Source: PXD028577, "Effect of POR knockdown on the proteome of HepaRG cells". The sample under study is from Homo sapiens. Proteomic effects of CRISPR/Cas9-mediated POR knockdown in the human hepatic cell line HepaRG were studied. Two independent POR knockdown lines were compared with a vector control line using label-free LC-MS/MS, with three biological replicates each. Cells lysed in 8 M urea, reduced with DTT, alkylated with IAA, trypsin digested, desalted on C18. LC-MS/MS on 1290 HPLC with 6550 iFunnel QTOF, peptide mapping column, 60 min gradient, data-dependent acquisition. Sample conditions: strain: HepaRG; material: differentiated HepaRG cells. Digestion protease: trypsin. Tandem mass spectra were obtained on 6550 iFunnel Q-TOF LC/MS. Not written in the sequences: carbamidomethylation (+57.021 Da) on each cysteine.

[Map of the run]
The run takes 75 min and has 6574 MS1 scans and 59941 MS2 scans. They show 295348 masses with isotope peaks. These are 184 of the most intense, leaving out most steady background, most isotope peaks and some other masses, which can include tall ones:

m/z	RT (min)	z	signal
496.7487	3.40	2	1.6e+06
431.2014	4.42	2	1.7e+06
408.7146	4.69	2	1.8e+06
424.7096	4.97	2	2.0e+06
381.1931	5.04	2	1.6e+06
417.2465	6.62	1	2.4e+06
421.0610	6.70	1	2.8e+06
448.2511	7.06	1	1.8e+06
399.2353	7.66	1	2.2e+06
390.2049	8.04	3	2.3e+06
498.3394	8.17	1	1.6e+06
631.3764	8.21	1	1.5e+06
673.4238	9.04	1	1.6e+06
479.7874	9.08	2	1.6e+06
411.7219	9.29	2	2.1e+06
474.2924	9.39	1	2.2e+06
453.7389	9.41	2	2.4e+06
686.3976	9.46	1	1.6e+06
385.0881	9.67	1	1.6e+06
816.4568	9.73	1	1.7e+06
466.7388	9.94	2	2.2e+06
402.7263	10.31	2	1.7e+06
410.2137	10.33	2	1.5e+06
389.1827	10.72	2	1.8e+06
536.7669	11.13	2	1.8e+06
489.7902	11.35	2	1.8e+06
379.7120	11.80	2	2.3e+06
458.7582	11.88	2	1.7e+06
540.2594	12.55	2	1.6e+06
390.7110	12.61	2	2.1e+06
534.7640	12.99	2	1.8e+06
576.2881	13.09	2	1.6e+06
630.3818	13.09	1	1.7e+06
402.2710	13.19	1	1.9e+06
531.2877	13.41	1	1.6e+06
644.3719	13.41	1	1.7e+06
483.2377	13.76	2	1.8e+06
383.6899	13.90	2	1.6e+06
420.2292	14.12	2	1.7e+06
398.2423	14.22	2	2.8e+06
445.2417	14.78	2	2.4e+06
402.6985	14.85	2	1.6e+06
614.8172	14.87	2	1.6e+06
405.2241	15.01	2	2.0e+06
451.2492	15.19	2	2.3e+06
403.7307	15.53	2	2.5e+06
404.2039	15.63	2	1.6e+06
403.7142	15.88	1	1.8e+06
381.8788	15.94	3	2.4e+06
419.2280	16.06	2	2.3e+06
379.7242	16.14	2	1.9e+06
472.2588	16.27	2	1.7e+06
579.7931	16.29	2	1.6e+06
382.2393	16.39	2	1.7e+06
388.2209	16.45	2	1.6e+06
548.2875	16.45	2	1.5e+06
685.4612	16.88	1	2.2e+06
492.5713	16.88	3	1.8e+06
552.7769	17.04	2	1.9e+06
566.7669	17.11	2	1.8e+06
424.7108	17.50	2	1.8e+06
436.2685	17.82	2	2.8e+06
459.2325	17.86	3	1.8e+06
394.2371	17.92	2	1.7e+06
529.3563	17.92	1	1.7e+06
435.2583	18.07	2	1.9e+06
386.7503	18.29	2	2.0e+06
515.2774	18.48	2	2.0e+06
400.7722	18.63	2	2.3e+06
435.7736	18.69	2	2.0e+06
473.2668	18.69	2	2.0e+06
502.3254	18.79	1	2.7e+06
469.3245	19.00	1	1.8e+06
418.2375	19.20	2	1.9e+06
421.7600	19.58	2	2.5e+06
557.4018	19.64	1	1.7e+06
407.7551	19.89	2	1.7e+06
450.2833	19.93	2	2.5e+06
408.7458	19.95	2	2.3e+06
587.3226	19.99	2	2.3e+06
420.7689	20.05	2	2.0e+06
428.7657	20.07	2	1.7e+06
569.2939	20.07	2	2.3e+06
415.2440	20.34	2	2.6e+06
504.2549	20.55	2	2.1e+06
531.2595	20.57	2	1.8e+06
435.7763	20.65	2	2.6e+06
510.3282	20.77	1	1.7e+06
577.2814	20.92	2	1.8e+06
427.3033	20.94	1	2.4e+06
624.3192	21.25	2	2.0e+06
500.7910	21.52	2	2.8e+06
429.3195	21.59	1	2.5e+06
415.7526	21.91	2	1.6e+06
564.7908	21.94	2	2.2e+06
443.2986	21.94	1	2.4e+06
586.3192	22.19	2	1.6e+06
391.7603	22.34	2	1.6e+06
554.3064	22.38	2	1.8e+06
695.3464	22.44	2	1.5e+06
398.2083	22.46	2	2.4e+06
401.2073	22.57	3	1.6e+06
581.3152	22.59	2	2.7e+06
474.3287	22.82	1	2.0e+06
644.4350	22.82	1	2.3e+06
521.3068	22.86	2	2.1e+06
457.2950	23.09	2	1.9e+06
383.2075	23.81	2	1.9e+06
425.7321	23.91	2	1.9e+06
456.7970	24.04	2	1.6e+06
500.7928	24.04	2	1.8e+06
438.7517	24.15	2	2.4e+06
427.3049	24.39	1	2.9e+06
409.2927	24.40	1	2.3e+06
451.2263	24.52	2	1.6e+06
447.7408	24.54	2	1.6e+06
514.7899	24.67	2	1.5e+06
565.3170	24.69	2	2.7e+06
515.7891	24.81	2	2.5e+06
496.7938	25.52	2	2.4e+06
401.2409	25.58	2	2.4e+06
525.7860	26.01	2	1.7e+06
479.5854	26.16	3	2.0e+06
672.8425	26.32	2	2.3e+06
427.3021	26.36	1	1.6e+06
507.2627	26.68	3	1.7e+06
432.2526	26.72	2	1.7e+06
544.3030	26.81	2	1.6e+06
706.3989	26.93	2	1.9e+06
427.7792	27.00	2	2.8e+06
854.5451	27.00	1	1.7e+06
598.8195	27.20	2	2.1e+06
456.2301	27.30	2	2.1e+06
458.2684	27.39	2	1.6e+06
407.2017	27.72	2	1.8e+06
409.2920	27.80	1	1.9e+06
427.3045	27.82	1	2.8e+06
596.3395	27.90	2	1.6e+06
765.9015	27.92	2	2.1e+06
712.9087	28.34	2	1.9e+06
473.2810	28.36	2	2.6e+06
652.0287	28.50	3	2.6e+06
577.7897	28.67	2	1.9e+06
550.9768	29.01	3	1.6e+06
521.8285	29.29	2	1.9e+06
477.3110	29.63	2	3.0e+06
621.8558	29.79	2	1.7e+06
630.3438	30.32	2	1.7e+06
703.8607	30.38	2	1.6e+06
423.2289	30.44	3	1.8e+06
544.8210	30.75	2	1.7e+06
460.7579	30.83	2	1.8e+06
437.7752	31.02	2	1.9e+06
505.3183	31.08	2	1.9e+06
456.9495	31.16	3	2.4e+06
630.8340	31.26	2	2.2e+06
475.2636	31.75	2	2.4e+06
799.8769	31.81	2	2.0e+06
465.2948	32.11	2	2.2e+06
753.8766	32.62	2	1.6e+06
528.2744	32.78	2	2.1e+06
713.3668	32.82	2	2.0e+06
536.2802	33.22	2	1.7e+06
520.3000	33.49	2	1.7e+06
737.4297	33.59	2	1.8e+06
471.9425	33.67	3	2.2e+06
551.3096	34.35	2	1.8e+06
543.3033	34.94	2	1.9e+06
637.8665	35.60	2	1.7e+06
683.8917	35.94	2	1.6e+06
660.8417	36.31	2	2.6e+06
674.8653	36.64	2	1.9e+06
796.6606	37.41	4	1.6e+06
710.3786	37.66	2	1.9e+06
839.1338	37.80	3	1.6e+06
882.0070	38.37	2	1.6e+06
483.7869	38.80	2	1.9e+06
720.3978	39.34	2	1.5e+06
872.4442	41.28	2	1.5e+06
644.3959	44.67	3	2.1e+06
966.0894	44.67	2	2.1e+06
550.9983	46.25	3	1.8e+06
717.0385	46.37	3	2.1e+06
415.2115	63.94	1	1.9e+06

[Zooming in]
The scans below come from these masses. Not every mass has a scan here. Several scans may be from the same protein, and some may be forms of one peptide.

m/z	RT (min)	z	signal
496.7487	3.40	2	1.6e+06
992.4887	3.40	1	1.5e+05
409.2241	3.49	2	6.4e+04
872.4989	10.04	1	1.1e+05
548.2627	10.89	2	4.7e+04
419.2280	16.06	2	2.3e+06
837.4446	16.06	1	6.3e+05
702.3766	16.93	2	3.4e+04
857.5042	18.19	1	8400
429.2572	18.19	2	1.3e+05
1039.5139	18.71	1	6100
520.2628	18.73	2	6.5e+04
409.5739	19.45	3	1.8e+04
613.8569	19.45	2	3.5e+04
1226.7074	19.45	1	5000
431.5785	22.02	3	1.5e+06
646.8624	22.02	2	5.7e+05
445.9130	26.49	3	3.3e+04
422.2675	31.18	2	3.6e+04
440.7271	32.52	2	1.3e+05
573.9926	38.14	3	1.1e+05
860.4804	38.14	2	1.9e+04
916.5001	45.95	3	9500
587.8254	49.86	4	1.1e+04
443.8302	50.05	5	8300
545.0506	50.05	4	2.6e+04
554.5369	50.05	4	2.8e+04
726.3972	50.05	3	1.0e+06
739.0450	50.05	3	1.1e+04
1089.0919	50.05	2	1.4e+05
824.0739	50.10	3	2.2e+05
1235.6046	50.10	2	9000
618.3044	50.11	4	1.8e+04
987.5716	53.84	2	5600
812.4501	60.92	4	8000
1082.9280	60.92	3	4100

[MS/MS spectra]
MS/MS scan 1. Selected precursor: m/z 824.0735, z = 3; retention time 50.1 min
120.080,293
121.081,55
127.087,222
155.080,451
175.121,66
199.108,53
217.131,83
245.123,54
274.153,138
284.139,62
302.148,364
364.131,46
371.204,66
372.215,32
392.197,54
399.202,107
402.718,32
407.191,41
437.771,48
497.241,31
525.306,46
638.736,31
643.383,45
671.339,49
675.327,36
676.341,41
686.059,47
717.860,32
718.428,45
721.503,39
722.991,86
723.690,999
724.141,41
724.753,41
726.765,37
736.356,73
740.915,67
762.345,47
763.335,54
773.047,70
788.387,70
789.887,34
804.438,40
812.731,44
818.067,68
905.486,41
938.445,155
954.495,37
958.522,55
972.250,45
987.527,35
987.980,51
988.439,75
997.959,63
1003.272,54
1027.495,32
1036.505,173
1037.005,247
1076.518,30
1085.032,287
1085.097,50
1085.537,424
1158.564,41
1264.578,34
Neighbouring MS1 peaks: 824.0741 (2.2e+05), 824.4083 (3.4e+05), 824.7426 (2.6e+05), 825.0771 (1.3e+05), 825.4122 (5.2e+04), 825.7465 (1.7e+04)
Ions assigned: {"y17^3": 723.690, "b2": 155.080, "y17^2 13C": 1085.537, "b3": 302.148, "imm F": 120.080, "y17^2": 1085.032, "y16^2 13C": 1037.005, "a2": 127.087, "y16^2": 1036.505, "y14^2": 938.445, "a3": 274.153, "b4": 399.202, "y7": 988.439, "y5": 736.356, "y12^2": 788.387, "p-H2O^3": 818.067, "y1": 175.121, "a4": 371.204, "b3-H2O": 284.139, "y15^2": 987.980, "y18^2": 1158.564, "y9": 1264.578, "y16-H2O^2": 1027.495, "y17-NH3^2": 1076.518}
Candidates:
#1 GPFPPVWNPITYLDHNNFWR	confident, 99%
Protein: Amine oxidase [flavin-containing] B (MAOB, P27338)

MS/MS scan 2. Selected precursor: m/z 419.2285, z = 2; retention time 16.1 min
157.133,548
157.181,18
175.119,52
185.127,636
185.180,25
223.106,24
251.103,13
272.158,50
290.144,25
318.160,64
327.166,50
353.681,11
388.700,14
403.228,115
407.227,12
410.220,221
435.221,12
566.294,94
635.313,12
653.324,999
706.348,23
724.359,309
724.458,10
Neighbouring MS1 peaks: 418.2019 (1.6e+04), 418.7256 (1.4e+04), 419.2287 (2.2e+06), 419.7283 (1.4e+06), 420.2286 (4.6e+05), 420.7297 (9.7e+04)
Ions assigned: {"y5": 653.324, "b2": 185.127, "a2": 157.133, "y6": 724.359, "p-H2O^2": 410.220, "y3": 403.228, "y4": 566.294, "y5-H2O^2": 318.160, "y1": 175.119, "y5^2": 327.166, "b3": 272.158, "y2": 290.144, "int. SY-CO": 223.106, "y6-H2O": 706.348, "int. SY": 251.103, "y5-H2O": 635.313, "a4": 407.227, "b4": 435.221, "y6-H2O^2": 353.681}
Candidates:
#1 LASYLDR	confident, 99%
Protein: Keratin, type I cytoskeletal 18 (KRT18, P05783) (or a close relative)

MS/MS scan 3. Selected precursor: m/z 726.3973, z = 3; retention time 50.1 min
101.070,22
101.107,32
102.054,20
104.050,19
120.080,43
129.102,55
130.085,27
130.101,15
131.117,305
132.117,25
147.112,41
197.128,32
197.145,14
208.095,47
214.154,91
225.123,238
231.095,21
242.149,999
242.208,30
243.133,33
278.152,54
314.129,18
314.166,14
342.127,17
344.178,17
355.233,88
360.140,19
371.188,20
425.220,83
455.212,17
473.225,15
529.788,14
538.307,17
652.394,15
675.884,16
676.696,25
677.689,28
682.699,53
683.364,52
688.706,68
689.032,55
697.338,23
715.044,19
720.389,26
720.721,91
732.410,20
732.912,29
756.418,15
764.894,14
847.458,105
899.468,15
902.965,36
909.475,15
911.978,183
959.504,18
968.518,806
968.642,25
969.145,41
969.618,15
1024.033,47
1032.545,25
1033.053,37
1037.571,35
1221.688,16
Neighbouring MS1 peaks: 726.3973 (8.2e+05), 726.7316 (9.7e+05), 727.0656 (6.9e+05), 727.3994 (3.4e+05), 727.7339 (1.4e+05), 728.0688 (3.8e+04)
Ions assigned: {"b2": 242.149, "y16^2": 968.518, "b2-NH3": 225.123, "y15^2": 911.978, "y14^2": 847.458, "a2": 214.154, "p-NH3^3": 720.721, "b3": 355.233, "y3": 425.220, "y17^3": 688.706, "y1-H2O": 129.102, "y2": 278.152, "y17-NH3^2": 1024.033, "imm F": 120.080, "y1": 147.112, "y17^2 13C": 1033.053, "y15-H2O^2": 902.965, "y8": 1037.571, "int. LE": 243.133, "imm K": 101.107, "y12^2 13C": 732.912, "y1-NH3": 130.085, "p-H2O^3": 720.389, "y17^2": 1032.545, "b6-NH3": 697.338, "imm Q": 101.070, "int. ET": 231.095, "imm E": 102.054, "y12^2": 732.410, "imm M": 104.050, "int. ETE": 360.140, "y16-H2O^2": 959.504, "y4": 538.307, "int. ETE-H2O": 342.127, "y10": 1221.688, "int. LETE": 473.225, "y7": 909.475}
Candidates:
#1 LQLETEIEALKEELLFMK	confident, 99%
Protein: Keratin, type I cytoskeletal 18 (KRT18, P05783) (or a close relative)

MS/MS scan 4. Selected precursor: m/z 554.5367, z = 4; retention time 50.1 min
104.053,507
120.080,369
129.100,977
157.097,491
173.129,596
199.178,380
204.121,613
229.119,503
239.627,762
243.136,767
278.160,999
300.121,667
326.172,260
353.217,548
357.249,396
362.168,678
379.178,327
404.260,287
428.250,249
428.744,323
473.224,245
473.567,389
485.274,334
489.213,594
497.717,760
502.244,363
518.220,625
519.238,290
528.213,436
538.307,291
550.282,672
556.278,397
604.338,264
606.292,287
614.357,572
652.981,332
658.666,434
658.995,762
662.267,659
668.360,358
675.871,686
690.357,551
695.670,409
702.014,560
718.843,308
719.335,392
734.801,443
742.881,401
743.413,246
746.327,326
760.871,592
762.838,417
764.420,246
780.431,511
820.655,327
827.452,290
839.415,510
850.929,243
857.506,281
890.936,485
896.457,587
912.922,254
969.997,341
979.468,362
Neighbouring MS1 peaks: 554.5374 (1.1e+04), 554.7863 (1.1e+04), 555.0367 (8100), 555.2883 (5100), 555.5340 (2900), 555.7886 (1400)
Ions assigned: nothing assigned
Candidates: no confident match

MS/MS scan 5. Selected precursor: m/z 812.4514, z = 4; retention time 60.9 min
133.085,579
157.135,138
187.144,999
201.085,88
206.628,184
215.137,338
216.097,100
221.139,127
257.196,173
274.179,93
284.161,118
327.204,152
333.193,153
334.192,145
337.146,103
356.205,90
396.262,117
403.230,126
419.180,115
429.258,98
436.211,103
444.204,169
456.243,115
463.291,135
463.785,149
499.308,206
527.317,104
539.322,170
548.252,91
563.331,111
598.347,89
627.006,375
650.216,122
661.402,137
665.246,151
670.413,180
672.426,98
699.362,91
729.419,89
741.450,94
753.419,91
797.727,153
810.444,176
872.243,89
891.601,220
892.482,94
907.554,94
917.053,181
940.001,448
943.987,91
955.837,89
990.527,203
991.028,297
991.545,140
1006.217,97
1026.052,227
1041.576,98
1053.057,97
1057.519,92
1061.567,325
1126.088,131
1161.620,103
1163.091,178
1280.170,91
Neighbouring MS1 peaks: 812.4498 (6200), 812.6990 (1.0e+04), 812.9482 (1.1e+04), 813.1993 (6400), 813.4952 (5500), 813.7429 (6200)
Ions assigned: {"a2": 187.144, "y16^2": 940.001, "y16^3": 627.006, "b2": 215.137, "y19^2": 1061.567, "y17^2 13C": 991.028, "y18^2": 1026.052, "y17^2": 990.527, "b7": 670.413, "b6-H2O": 539.322, "y2": 333.193, "int. AIAA": 327.204, "y20^2": 1126.088, "b3-H2O": 284.161, "y21^2": 1161.620, "y19-NH3^2": 1053.057, "b10-H2O": 907.554, "b8": 741.450, "a3": 274.179, "y24-H2O^2": 1280.170, "int. AE": 201.085}
Candidates:
#1 TISALAIAALAEAATPYGIESFDSVLKPLWK	probable, 90%
Protein: Splicing factor 3B subunit 1 (SF3B1, O75533)

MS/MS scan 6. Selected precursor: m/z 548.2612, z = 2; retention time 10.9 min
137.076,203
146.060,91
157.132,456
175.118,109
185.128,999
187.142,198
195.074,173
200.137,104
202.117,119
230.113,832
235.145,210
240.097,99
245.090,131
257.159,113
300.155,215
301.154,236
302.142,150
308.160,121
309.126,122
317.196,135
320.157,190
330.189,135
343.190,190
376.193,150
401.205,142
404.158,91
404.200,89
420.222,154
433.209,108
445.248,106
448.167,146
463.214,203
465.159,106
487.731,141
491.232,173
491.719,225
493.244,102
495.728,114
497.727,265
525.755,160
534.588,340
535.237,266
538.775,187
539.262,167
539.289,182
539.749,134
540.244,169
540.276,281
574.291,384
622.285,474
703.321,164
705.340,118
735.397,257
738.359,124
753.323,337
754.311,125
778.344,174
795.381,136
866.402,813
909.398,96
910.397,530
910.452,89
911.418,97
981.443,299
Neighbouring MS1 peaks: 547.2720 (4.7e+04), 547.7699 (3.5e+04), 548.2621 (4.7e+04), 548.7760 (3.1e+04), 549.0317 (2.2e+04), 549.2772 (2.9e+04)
Ions assigned: {"b2": 230.113, "y8": 866.402, "y6": 622.285, "y7": 753.323, "y5": 535.237, "y9^2": 497.727, "p-H2O^2": 539.262, "y4": 420.222, "p-NH3^2": 539.749, "a2": 202.117, "y1": 175.118}
Candidates:
#1 TQLMSDGTSR	confident, 99%
Protein: Alcohol dehydrogenase 6 (ADH6, P28332)
Probably mixed in: IADGYEQAAR/2 at m/z 547.27, with b2 185.128, b3 300.155, y3 317.196, y4 445.248, y5 574.291

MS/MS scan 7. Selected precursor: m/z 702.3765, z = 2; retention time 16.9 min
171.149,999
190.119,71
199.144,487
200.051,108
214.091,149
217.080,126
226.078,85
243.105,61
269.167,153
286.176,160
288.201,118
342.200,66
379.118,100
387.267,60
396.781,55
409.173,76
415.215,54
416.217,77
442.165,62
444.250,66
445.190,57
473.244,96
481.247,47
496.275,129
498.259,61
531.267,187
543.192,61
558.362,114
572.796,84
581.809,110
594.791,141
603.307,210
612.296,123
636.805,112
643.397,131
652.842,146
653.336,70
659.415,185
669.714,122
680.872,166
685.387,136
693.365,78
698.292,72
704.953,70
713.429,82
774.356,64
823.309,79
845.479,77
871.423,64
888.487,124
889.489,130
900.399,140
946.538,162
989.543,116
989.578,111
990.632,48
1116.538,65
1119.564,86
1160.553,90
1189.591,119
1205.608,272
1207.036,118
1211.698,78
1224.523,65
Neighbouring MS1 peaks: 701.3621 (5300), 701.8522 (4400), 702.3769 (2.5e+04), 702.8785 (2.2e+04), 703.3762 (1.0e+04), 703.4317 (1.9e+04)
Ions assigned: {"a2": 171.149, "b2": 199.144, "y10": 1205.608, "y10^2": 603.307, "y5": 659.415, "b3": 286.176, "y11^2": 652.842, "y10-NH3^2": 594.791, "y7 13C": 889.489, "int. SE": 217.080, "y7": 888.487, "b6-H2O": 612.296, "y2": 288.201, "y8": 989.543, "y4": 558.362, "p-H2O^2": 693.365, "b10": 1116.538, "b5-H2O": 498.259, "y3": 387.267, "b4": 415.215}
Candidates:
#1 VVSETNDTK[+43.0058]VLR	likely, 80%
Protein: Keratin, type I cytoskeletal 18 (KRT18, P05783) (or a close relative), if the peptide is right

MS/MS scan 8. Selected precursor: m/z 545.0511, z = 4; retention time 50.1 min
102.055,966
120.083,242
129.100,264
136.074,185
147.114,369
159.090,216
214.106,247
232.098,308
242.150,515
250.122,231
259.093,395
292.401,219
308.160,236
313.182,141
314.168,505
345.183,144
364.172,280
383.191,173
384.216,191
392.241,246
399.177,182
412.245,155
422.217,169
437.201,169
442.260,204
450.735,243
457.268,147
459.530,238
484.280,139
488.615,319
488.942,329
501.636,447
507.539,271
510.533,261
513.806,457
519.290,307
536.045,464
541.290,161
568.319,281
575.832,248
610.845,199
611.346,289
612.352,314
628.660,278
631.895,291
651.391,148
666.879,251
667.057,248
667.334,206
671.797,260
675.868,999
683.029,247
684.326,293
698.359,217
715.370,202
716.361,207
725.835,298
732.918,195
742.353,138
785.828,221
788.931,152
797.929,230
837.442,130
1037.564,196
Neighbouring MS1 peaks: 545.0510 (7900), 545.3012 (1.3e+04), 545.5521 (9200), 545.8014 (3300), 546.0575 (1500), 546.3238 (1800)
Same neutral mass as scan 3, at another charge and at about the same time. Recurring here: scan 3's b2, y1 and y8.
Ions assigned: {"y11^2": 675.868, "imm E": 102.055, "b2": 242.150, "y1": 147.114, "y12^3": 488.615, "y8^2": 519.290, "y10^2": 611.346, "y9^2": 575.832, "imm F": 120.083, "y8": 1037.564, "y9^3": 384.216, "y5": 651.391, "b4": 484.280}
Candidates:
#1 LQLETEIEALKEELLFMK	confident, 99%
Protein: Keratin, type I cytoskeletal 18 (KRT18, P05783) (or a close relative)

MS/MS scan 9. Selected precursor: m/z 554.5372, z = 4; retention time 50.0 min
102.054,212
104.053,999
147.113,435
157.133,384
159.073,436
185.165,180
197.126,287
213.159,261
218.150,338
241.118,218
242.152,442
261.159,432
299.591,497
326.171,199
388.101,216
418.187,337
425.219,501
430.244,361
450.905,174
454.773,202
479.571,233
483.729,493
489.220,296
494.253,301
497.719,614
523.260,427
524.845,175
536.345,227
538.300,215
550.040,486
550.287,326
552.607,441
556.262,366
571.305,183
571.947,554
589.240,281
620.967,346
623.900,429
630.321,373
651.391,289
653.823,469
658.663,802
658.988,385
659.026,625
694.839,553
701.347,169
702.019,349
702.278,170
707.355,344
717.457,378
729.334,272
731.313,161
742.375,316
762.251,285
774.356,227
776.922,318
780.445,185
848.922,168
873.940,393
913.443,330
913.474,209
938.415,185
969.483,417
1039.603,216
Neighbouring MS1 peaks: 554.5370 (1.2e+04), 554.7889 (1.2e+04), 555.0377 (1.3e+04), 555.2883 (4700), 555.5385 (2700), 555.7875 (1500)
Relative to scan 8, the neutral mass is about 37.94 Da heavier. The peaks in common include scan 8's b2, y1 and y5. Shifted by that mass, divided by the ion's charge: scan 8's y11^2 to 694.839.
Ions assigned: {"imm M": 104.053, "y16^3": 658.663, "y11^2": 694.839, "y3": 425.219, "p-H2O^4": 550.040, "b11^2": 653.823, "b2": 242.152, "y1": 147.113, "b16^2": 969.483, "y15^3": 620.967, "p-NH3^4": 550.287, "y12-H2O^2": 742.375, "y5": 651.391, "b13-NH3^2": 774.356, "y4": 538.300, "imm E": 102.054, "y6": 780.445, "y17^3": 701.347}
Candidates:
#1 LQLETEIEALKEELLFMK plus a calcium ion in place of two protons (+37.947 Da), site not determined	probable, 90%
Protein: Keratin, type I cytoskeletal 18 (KRT18, P05783) (or a close relative)

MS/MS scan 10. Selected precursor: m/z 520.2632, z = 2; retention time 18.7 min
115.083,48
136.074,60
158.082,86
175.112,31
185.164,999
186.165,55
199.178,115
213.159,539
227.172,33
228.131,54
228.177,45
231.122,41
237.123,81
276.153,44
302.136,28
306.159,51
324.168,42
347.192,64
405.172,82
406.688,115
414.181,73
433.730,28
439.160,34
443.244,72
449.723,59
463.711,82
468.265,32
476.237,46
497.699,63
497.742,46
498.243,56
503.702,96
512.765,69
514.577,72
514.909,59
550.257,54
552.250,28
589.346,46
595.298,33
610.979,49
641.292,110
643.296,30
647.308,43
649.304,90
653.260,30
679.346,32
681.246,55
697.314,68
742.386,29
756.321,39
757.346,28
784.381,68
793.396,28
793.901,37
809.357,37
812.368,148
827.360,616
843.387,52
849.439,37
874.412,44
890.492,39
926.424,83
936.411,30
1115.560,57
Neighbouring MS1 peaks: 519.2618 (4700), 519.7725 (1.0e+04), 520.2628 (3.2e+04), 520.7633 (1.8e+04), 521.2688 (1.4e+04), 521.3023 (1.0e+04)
Ions assigned: {"a2": 185.164, "y7": 827.360, "b2": 213.159, "y5": 641.292, "y8": 926.424, "y8^2": 463.711, "y7-H2O^2": 405.172, "y7^2": 414.181, "y3": 347.192, "imm Y": 136.074, "a2 13C": 186.165, "y2": 276.153, "y6": 756.321}
Candidates:
#1 LVADYMAEK	probable, 90%
Protein: Alcohol dehydrogenase 6 (ADH6, P28332)

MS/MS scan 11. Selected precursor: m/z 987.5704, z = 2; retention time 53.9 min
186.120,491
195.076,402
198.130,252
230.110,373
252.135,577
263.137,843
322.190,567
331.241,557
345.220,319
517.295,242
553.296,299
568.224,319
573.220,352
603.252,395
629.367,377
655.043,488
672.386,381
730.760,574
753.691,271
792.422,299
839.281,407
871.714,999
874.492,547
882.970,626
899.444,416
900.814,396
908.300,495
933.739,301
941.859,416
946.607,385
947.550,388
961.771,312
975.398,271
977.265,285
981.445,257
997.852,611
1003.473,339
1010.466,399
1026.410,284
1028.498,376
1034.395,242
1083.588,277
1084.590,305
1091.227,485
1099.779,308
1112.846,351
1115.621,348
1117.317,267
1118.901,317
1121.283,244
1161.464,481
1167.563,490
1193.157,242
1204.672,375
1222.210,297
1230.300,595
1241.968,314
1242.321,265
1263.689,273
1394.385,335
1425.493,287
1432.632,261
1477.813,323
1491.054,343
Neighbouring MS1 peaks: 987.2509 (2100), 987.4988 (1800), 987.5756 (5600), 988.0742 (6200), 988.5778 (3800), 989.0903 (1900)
Ions assigned: {"y17^2": 874.492, "y6": 672.386, "y11": 1115.621}
Candidates:
#1 LIGLTTIFSATALGFLAHK	possible, 60%
Protein: Amine oxidase [flavin-containing] B (MAOB, P27338), if the peptide is right

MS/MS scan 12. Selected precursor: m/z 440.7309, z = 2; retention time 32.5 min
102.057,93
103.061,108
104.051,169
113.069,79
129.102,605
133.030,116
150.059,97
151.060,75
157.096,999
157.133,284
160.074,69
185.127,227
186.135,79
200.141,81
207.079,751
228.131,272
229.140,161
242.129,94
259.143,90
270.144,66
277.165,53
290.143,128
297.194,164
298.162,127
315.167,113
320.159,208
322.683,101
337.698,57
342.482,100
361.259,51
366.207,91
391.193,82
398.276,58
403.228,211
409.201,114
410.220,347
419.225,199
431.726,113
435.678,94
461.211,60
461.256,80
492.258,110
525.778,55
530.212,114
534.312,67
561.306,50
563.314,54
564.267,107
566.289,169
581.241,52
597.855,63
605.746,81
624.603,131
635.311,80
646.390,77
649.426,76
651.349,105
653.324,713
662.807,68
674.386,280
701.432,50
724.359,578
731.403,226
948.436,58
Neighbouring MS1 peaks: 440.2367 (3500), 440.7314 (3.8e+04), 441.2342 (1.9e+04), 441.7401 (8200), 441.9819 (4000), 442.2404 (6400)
Compared with scan 2, the neutral mass is about 43.00 Da heavier. Recurring here: that scan's y2, y3, y4, y5 and y6. Moved by the same mass: that scan's b2 to 228.131, b3 to 315.167.
Ions assigned: {"b1": 157.096, "y5": 653.324, "a1": 129.102, "y6": 724.359, "b2": 228.131, "y3": 403.228, "y4": 566.289, "y2": 290.143, "p-H2O^2": 431.726, "b3": 315.167, "a2": 200.141, "y5-H2O": 635.311}
Candidates:
#1 [+43.0058]-LASYLDR	probable, 85%
Protein: Keratin, type I cytoskeletal 18 (KRT18, P05783) (or a close relative)

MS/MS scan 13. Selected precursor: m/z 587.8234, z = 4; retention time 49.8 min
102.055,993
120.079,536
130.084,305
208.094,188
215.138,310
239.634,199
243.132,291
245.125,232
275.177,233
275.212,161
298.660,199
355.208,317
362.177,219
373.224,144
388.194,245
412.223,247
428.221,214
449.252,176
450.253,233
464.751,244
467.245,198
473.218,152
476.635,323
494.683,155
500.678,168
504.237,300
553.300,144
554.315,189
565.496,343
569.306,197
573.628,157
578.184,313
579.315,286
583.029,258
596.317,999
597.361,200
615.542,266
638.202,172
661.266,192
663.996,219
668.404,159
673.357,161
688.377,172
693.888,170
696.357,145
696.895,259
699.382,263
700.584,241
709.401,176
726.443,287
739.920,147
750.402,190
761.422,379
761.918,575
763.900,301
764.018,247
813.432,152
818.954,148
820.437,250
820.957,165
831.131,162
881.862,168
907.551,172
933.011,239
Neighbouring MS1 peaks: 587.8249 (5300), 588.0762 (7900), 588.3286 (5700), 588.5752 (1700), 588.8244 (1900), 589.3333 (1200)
Ions assigned: {"y4": 596.317, "imm E": 102.055, "y12^2 13C": 761.918, "imm F": 120.079, "y12^2": 761.422, "y5^2": 355.208, "b13^2": 763.900, "b12^2": 699.382, "y11^2": 696.895, "b14^2": 820.437, "y15^2": 933.011, "y4^2": 298.660, "b4-NH3": 467.245, "y3": 449.252, "y5": 709.401, "y11-NH3^2": 688.377, "b6-H2O": 696.357}
Candidates:
#1 LQLETEIEALKEELLFMKK[+43.0058]	unlikely, 30%
#2 LQLETEIEALKEELLFMK[+43.0058]K	unlikely, 10%
The peaks do not settle the modification site.
Protein: Keratin, type I cytoskeletal 18 (KRT18, P05783) (or a close relative), if the peptide is right

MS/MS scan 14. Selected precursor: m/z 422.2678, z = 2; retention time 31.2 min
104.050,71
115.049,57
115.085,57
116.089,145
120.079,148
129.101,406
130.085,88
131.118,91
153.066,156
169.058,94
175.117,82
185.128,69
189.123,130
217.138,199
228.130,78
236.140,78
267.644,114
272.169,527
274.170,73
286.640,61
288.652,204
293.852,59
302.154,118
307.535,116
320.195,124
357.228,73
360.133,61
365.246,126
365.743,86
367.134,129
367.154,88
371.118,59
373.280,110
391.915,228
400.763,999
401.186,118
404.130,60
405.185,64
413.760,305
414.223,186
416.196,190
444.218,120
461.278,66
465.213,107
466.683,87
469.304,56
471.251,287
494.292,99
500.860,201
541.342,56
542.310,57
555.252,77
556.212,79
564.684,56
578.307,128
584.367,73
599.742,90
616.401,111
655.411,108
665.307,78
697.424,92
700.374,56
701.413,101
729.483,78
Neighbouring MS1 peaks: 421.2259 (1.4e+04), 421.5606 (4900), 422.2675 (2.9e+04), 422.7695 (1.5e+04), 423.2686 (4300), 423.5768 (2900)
Ions assigned: {"y1-H2O": 129.101, "p-NH3^2": 413.760, "b4": 471.251, "y6^2": 365.246, "y5": 616.401, "y3": 373.280, "b6": 697.424, "y1-NH3": 130.085, "y6": 729.483, "y4-NH3^2": 236.140, "b2": 228.130, "b1": 115.049}
Candidates:
#1 [+43.0058]-ALKDLLK	probable, 85%
Protein: Prostaglandin reductase 1 (PTGR1, Q14914) (or a close relative)

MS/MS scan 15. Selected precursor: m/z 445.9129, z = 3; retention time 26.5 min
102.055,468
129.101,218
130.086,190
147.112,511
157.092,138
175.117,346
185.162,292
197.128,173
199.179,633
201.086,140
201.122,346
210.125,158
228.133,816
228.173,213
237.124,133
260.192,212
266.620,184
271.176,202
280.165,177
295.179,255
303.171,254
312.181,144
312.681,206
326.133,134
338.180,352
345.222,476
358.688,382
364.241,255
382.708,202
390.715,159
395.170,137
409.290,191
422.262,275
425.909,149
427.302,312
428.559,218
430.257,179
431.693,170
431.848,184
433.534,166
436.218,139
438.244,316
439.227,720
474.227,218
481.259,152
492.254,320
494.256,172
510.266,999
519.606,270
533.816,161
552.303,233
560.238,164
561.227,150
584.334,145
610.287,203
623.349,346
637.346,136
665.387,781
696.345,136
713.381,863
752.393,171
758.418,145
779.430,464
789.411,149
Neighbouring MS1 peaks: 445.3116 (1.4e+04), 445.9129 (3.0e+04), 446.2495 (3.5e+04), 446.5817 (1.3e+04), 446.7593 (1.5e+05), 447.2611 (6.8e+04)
Ions assigned: {"y4": 510.266, "b6": 713.381, "y3": 439.227, "imm E": 102.055, "y2": 338.180, "y1": 175.117, "y5": 623.349, "y4-H2O": 492.254, "y5-H2O^2": 303.171, "b2": 271.176, "y6": 752.393, "b5": 584.334, "y5^2": 312.181, "b6-NH3": 696.345}
Candidates:
#1 [+43.0058]-VKLEAEIATYR	possible, 50%
#2 VK[+43.0058]LEAEIATYR	unlikely, 35%
The peaks do not settle the modification site.
Protein: Keratin, type I cytoskeletal 18 (KRT18, P05783) (or a close relative)

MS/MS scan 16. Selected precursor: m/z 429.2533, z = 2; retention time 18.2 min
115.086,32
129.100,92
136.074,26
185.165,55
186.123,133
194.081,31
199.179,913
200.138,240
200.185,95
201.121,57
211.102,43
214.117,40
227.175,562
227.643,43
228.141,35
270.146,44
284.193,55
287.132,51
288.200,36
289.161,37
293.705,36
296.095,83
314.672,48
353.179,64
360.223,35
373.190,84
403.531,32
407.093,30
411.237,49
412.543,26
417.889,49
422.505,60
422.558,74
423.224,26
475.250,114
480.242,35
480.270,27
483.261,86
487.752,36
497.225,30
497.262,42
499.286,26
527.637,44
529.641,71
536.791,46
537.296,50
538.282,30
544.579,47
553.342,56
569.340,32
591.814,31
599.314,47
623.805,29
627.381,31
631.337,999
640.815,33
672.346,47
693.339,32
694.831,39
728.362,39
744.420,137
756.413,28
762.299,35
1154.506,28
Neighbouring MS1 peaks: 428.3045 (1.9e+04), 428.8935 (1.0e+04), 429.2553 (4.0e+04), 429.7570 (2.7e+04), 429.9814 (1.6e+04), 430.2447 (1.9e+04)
Ions assigned: {"y6": 631.337, "a2": 199.179, "b2": 227.175, "y7": 744.420, "int. VN-CO": 186.123, "y4": 475.250, "b3": 284.193, "int. VN": 214.117, "y3": 360.223}
Candidates:
#1 IIGVDVNK	probable, 90%
Protein: Alcohol dehydrogenase 6 (ADH6, P28332)

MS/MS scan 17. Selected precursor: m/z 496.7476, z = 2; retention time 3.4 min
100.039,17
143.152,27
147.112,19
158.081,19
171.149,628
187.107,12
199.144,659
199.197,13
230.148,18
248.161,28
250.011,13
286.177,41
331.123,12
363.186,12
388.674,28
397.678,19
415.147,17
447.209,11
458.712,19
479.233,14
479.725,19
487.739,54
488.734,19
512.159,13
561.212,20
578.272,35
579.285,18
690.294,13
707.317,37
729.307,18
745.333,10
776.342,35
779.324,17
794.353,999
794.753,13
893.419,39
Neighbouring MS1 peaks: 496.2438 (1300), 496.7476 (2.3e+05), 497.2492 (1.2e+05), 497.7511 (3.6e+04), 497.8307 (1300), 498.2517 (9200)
Ions assigned: {"y7": 794.353, "b2": 199.144, "a2": 171.149, "p-H2O^2": 487.739, "b3": 286.177, "y8": 893.419, "y6": 707.317, "y7-H2O": 776.342, "y5": 578.272, "y2": 248.161, "y7-H2O^2": 388.674, "y1": 147.112, "y7^2": 397.678, "y2-H2O": 230.148, "y6-NH3": 690.294, "int. VS": 187.107, "int. TND": 331.123, "y3": 363.186, "y8^2": 447.209, "b7": 745.333}
Candidates:
#1 VVSETNDTK	confident, 99%
Protein: Keratin, type I cytoskeletal 18 (KRT18, P05783) (or a close relative)

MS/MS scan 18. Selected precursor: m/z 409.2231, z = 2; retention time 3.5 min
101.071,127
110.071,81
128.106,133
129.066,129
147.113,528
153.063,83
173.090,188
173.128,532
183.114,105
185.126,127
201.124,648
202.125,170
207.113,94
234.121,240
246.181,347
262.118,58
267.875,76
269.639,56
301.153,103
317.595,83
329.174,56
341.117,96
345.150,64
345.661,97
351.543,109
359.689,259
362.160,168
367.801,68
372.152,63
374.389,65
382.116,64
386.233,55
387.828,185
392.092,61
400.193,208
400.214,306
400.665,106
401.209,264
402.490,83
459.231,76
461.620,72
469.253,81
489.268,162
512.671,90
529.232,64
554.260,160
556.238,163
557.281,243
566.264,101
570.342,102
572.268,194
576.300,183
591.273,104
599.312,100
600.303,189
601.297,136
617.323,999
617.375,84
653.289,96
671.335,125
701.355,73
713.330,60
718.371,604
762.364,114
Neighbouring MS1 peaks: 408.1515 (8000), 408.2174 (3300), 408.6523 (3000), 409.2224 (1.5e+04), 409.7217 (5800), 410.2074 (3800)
Ions assigned: {"y5": 617.323, "b2": 201.124, "y6": 718.371, "a2": 173.128, "y1": 147.113, "y2": 246.181, "p-H2O^2": 400.214, "y6^2": 359.689, "b5": 572.268, "y5-NH3": 600.303, "y4": 489.268, "b5-H2O": 554.260, "imm Q": 101.071, "b6": 671.335, "b2-H2O": 183.114, "y5-H2O": 599.312, "y6-NH3": 701.355, "int. QQD": 372.152}
Candidates:
#1 VTQQDVK	confident, 98%
Protein: Radixin (RDX, P35241)

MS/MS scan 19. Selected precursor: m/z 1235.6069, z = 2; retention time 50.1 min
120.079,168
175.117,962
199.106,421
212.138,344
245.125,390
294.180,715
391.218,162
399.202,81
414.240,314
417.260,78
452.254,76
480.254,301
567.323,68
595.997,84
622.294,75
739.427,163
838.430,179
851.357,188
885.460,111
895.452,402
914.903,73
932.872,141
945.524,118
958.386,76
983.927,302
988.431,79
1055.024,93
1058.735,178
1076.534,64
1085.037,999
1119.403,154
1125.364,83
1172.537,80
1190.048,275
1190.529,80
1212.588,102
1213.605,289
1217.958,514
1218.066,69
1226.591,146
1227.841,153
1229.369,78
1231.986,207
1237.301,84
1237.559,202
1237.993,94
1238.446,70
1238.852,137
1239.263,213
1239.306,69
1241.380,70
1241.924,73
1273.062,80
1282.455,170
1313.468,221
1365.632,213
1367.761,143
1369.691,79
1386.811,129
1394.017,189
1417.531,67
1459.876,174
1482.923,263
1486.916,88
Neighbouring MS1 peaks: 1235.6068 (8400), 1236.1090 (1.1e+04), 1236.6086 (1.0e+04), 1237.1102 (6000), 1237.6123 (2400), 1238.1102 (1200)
The same neutral mass as scan 1, in a different charge state and at about the same time. The peaks in common include scan 1's b4, y1, y7 and y17^2.
Ions assigned: {"y17^2": 1085.037, "y1": 175.117, "int. PPV": 294.180, "b8": 895.452, "y10": 1365.632, "imm F": 120.079, "p-H2O^2": 1226.591, "b4": 399.202, "y7": 988.431, "b12": 1369.691}
Candidates:
#1 GPFPPVWNPITYLDHNNFWR	probable, 90%
Protein: Amine oxidase [flavin-containing] B (MAOB, P27338)

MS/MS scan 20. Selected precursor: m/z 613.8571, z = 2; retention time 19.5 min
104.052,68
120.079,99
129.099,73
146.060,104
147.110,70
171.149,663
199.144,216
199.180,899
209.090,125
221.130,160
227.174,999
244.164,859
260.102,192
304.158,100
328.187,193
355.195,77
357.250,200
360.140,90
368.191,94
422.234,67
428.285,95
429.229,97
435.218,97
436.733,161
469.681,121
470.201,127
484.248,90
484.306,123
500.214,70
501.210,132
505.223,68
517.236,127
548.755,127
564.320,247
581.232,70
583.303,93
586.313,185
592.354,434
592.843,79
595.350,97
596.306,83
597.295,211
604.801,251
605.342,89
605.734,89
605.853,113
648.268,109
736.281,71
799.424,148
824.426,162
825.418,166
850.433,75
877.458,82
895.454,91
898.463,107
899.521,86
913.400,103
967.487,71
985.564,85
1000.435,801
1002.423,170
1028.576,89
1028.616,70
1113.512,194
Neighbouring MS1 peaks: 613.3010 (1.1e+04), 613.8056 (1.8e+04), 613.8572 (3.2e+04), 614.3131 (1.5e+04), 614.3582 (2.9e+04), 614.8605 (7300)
Ions assigned: {"y2": 244.164, "a2": 171.149, "y10^2": 564.320, "b2": 199.144, "y3": 357.250, "b3": 328.187, "b5": 586.313, "b7": 799.424, "y4": 428.285, "p-NH3^2": 605.342, "y9": 1028.576, "y8": 899.521}
Candidates:
#1 VVESK[+43.0058]NVALPK	probable, 85%
Protein: Prostaglandin reductase 1 (PTGR1, Q14914)

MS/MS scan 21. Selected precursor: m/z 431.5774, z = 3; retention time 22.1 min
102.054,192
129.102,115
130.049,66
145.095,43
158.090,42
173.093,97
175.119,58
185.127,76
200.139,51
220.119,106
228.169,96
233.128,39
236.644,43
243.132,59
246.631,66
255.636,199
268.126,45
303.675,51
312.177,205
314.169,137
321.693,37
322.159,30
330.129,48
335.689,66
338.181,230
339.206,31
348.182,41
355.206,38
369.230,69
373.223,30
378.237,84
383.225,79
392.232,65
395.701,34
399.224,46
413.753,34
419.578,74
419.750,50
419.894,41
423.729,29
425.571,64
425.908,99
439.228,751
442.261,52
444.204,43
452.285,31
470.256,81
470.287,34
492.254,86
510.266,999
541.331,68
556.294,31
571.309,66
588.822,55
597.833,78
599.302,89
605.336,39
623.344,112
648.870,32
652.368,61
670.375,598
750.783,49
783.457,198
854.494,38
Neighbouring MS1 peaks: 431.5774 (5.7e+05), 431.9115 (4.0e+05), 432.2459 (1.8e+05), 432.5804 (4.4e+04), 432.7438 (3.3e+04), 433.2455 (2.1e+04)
Ions assigned: {"y4": 510.266, "y3": 439.228, "b6": 670.375, "y2": 338.181, "y5^2": 312.177, "y4^2": 255.636, "b7": 783.457, "imm E": 102.054, "int. LEA": 314.169, "y5": 623.344, "y3^2": 220.119, "p-H2O^3 13C": 425.908, "int. AT": 173.093, "b2": 228.169, "y4-H2O": 492.254, "b7-H2O^2": 383.225, "int. IA": 185.127, "b5": 541.331, "b6^2": 335.689, "y4-H2O^2": 246.631, "b7^2": 392.232, "p-H2O^3": 425.571, "b6-H2O": 652.368, "int. LE": 243.132, "y1": 175.119, "int. KLEA": 442.261, "int. EAE": 330.129, "int. AT-CO": 145.095, "y1-NH3": 158.090, "y5-H2O": 605.336, "b8": 854.494, "b4-H2O": 452.285}
Candidates:
#1 VKLEAEIATYR	confident, 99%
Protein: Keratin, type I cytoskeletal 18 (KRT18, P05783) (or a close relative)

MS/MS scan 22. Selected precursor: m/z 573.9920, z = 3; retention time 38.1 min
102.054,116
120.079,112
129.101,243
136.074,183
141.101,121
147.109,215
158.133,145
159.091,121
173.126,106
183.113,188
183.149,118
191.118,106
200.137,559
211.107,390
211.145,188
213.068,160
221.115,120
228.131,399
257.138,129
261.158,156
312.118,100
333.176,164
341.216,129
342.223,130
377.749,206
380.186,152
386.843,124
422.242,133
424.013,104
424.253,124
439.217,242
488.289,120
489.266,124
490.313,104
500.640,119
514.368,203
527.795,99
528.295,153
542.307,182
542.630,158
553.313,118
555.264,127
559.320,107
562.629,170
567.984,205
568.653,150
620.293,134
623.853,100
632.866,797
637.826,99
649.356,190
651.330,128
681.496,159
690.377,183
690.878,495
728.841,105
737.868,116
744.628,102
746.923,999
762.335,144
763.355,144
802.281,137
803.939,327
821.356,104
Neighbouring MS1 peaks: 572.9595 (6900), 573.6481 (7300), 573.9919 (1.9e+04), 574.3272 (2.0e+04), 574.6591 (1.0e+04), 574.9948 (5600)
Ions assigned: {"y13^2": 746.923, "y11^2": 632.866, "a2": 200.137, "b2": 228.131, "b2-NH3": 211.107, "y14^2": 803.939, "y1-H2O": 129.101, "b4-NH3": 439.217, "p-H2O^3": 567.984, "b6-NH3": 649.356, "y12^2": 690.377, "b3": 341.216, "y4": 489.266, "y11-H2O^2": 623.853, "y9^2": 527.795}
Candidates:
#1 LNLDPLITHTLNLDK	probable, 90%
Protein: Alcohol dehydrogenase 6 (ADH6, P28332)

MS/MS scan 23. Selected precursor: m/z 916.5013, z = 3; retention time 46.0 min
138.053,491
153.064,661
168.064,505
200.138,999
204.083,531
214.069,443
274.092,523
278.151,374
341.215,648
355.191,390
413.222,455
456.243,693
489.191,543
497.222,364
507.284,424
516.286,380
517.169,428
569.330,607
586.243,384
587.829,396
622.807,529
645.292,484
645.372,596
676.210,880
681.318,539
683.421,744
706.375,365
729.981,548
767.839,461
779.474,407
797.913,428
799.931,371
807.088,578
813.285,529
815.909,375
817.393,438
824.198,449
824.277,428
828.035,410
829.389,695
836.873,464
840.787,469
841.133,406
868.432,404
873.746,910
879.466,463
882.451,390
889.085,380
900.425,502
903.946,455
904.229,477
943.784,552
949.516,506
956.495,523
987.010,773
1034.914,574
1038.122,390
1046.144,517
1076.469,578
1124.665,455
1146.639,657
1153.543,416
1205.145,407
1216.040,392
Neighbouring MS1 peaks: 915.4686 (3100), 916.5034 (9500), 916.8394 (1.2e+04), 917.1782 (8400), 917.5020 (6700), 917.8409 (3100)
Ions assigned: {"a2": 200.138, "b4": 456.243, "y20^2": 1146.639, "b3": 341.215, "b7": 779.474, "y10^2": 587.829, "y2": 278.151}
Candidates:
#1 LNLDPLITHTLNLDKINEAVELMK	possible, 60%
Protein: Alcohol dehydrogenase 6 (ADH6, P28332), if the peptide is right

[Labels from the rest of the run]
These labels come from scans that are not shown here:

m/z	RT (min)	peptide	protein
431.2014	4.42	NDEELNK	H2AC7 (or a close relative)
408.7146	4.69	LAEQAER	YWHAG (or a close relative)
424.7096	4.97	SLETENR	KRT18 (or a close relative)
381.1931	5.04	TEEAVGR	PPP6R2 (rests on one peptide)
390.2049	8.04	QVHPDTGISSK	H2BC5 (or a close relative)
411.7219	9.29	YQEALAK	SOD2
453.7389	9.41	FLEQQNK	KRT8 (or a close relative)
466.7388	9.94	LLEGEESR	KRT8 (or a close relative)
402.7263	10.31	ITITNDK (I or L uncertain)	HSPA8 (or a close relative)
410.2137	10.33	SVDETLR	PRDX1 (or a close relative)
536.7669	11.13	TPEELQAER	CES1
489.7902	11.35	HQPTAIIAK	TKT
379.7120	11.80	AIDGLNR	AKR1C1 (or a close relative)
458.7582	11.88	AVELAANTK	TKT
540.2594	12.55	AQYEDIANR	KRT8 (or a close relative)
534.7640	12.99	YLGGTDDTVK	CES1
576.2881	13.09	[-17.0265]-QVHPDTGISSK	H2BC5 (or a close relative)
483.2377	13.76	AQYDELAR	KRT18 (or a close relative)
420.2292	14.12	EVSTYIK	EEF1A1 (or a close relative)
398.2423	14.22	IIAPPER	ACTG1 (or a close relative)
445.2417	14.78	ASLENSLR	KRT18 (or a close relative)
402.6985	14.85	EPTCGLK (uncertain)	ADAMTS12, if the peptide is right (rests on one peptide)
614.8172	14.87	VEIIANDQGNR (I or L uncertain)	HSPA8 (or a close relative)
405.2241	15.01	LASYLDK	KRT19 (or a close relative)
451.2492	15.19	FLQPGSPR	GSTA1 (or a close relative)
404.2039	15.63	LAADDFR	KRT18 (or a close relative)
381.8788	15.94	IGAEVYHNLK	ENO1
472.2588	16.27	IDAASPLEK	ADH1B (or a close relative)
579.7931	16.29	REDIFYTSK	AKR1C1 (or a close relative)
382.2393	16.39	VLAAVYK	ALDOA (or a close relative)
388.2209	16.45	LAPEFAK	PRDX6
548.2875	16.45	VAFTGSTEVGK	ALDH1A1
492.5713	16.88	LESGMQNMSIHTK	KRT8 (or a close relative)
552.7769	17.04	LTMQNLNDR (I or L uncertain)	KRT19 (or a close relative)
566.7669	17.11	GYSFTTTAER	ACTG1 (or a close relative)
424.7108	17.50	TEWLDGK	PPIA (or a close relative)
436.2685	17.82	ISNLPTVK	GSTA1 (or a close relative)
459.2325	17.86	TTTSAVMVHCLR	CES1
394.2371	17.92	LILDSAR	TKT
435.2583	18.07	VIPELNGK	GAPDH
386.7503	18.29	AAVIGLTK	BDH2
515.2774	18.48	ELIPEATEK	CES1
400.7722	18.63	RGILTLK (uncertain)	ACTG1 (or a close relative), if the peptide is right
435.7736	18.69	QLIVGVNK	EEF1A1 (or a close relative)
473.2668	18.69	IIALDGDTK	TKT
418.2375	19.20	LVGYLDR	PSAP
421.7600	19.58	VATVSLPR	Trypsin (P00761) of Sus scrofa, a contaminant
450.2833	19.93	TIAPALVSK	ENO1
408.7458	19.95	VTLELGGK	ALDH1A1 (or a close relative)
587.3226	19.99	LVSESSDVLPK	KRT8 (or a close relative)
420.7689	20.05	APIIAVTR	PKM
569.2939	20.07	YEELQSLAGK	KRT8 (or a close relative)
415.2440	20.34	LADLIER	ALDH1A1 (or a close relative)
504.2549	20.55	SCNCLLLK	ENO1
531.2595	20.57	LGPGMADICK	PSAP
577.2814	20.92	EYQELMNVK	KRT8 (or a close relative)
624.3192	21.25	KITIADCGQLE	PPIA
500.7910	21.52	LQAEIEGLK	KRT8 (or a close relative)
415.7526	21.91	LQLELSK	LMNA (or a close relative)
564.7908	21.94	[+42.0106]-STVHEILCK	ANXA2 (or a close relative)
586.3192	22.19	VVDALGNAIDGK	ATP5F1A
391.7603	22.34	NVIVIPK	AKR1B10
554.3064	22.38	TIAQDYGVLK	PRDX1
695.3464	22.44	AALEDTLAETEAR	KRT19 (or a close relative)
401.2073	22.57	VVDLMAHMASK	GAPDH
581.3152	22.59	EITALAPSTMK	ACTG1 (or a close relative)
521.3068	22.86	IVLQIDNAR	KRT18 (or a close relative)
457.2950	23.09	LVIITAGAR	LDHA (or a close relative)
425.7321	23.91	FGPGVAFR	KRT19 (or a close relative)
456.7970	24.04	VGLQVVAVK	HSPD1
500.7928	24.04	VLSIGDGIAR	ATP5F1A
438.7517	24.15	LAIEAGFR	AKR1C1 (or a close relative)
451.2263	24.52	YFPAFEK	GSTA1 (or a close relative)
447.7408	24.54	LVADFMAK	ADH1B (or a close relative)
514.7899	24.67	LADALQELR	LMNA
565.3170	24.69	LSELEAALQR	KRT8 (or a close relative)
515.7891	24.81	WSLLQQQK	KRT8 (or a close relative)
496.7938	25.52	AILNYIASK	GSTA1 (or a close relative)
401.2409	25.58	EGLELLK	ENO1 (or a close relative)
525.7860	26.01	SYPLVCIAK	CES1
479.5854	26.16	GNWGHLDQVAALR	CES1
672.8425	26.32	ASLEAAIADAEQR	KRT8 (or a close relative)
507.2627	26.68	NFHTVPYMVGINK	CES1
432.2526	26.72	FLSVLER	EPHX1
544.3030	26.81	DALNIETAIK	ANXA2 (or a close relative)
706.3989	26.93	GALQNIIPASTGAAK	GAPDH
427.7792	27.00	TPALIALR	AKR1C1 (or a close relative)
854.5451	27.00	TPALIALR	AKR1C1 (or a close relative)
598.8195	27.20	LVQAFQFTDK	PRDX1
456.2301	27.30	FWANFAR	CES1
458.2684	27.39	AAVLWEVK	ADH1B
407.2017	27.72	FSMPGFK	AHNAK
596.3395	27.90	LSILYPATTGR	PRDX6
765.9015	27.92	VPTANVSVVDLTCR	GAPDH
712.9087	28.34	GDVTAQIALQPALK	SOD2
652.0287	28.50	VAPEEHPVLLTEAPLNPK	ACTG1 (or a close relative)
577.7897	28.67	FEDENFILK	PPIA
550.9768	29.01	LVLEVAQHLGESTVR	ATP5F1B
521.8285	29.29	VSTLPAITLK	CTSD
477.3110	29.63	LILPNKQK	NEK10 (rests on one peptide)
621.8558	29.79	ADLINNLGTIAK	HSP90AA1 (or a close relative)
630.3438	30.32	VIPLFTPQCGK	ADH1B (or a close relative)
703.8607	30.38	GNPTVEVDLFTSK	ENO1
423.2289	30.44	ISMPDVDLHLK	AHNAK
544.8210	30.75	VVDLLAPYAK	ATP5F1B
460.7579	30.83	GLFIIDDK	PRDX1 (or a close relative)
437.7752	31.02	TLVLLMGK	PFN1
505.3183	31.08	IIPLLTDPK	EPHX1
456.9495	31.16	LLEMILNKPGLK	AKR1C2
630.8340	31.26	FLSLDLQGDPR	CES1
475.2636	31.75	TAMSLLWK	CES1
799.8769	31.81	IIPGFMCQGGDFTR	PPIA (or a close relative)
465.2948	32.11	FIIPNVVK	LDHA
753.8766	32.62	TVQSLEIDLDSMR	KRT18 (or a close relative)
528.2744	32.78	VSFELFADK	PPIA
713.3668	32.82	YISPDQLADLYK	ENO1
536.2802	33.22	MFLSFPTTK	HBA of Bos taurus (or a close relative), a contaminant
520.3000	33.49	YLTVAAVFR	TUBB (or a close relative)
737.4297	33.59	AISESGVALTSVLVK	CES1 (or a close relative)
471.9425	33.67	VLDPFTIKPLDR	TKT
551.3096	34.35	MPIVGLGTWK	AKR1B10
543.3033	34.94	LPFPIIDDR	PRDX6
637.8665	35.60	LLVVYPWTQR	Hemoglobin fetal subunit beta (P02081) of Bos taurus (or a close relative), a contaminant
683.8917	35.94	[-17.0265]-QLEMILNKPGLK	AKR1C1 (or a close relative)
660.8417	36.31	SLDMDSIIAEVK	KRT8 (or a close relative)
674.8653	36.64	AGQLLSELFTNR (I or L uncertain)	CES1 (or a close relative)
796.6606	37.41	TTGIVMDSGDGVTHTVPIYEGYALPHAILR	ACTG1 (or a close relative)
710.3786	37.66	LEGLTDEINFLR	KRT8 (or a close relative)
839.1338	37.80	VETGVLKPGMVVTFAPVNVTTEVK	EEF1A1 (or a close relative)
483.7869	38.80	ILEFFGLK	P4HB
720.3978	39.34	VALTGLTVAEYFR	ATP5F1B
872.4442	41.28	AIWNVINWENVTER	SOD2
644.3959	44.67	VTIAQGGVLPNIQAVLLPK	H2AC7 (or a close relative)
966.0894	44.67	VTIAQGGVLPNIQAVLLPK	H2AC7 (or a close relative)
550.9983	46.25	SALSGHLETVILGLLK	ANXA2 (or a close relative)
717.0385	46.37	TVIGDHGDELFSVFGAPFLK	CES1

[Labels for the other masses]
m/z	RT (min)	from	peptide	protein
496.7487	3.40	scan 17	VVSETNDTK	KRT18 (or a close relative)
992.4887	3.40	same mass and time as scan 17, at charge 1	VVSETNDTK	KRT18 (or a close relative)
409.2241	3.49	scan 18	VTQQDVK	RDX
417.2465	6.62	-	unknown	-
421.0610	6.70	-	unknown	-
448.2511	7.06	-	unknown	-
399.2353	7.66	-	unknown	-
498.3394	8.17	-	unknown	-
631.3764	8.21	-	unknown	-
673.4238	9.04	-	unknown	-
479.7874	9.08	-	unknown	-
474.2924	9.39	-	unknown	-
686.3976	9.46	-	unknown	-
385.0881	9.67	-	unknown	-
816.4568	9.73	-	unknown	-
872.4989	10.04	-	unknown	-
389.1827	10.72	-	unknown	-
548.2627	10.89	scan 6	TQLMSDGTSR	ADH6
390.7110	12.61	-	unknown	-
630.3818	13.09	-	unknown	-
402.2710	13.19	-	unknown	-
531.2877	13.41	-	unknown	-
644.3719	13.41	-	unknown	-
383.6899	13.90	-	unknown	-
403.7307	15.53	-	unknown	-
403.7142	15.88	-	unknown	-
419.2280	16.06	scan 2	LASYLDR	KRT18 (or a close relative)
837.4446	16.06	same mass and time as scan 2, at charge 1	LASYLDR	KRT18 (or a close relative)
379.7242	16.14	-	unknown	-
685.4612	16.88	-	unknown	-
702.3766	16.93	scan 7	VVSETNDTK[+43.0058]VLR (uncertain)	KRT18 (or a close relative), if the peptide is right
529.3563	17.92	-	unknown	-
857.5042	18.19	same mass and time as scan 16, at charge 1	IIGVDVNK	ADH6
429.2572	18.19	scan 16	IIGVDVNK	ADH6
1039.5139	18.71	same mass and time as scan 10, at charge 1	LVADYMAEK	ADH6
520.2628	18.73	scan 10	LVADYMAEK	ADH6
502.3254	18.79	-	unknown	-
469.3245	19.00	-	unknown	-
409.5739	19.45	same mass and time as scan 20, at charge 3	VVESK[+43.0058]NVALPK	PTGR1
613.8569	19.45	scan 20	VVESK[+43.0058]NVALPK	PTGR1
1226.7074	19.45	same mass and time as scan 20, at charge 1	VVESK[+43.0058]NVALPK	PTGR1
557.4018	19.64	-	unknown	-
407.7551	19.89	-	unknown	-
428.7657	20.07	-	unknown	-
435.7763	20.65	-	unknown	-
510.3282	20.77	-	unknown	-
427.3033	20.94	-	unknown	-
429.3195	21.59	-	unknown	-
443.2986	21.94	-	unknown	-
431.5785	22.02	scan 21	VKLEAEIATYR	KRT18 (or a close relative)
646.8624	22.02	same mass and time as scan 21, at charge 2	VKLEAEIATYR	KRT18 (or a close relative)
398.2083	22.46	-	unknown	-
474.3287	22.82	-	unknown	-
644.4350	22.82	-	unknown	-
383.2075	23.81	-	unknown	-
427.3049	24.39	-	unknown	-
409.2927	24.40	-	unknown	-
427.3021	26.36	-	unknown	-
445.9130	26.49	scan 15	[+43.0058]-VKLEAEIATYR (site uncertain)	KRT18 (or a close relative)
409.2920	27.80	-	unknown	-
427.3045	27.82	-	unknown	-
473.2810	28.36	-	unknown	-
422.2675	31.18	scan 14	[+43.0058]-ALKDLLK	PTGR1 (or a close relative)
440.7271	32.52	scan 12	[+43.0058]-LASYLDR	KRT18 (or a close relative)
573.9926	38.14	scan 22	LNLDPLITHTLNLDK	ADH6
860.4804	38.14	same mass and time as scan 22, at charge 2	LNLDPLITHTLNLDK	ADH6
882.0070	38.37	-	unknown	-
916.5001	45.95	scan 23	LNLDPLITHTLNLDKINEAVELMK (uncertain)	ADH6, if the peptide is right
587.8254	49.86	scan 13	LQLETEIEALKEELLFMKK[+43.0058] (only a guess)	KRT18 (or a close relative), if the peptide is right
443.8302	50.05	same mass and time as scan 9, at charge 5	LQLETEIEALKEELLFMK with a calcium ion in place of two protons (+37.947 Da); the site is not settled	KRT18 (or a close relative)
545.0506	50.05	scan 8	LQLETEIEALKEELLFMK	KRT18 (or a close relative)
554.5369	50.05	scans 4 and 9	LQLETEIEALKEELLFMK with a calcium ion in place of two protons (+37.947 Da) (unlocalised)	KRT18 (or a close relative)
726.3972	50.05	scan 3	LQLETEIEALKEELLFMK	KRT18 (or a close relative)
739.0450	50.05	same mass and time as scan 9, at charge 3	LQLETEIEALKEELLFMK plus a calcium ion in place of two protons (+37.947 Da), site not determined	KRT18 (or a close relative)
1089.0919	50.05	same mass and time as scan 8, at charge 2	LQLETEIEALKEELLFMK	KRT18 (or a close relative)
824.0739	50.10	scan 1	GPFPPVWNPITYLDHNNFWR	MAOB
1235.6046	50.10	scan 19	GPFPPVWNPITYLDHNNFWR	MAOB
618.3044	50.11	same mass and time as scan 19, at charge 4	GPFPPVWNPITYLDHNNFWR	MAOB
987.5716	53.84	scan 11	LIGLTTIFSATALGFLAHK (uncertain)	MAOB, if the peptide is right
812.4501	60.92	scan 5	TISALAIAALAEAATPYGIESFDSVLKPLWK	SF3B1
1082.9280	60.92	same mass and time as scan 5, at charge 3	TISALAIAALAEAATPYGIESFDSVLKPLWK	SF3B1
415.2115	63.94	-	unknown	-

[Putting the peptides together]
- Scans 2, 3, 8, 9, 12, 15, 17 and 21: 4 peptides of Keratin, type I cytoskeletal 18 (KRT18, P05783). These scans cover residues 91-97, 197-214, 371-381 and 418-426 of its 430 residues. Scans 7 and 13 may belong here too.
- Scans 6, 10, 16 and 22: 4 peptides of Alcohol dehydrogenase 6 (ADH6, P28332). These scans cover residues 121-130, 220-227 and 332-355 of its 368 residues. Scan 23 may belong here too.
- Scans 14 and 20: 2 peptides of Prostaglandin reductase 1 (PTGR1, Q14914). These scans cover residues 71-81 and 283-289 of its 329 residues. 1 of the peptides could also come from a close relative.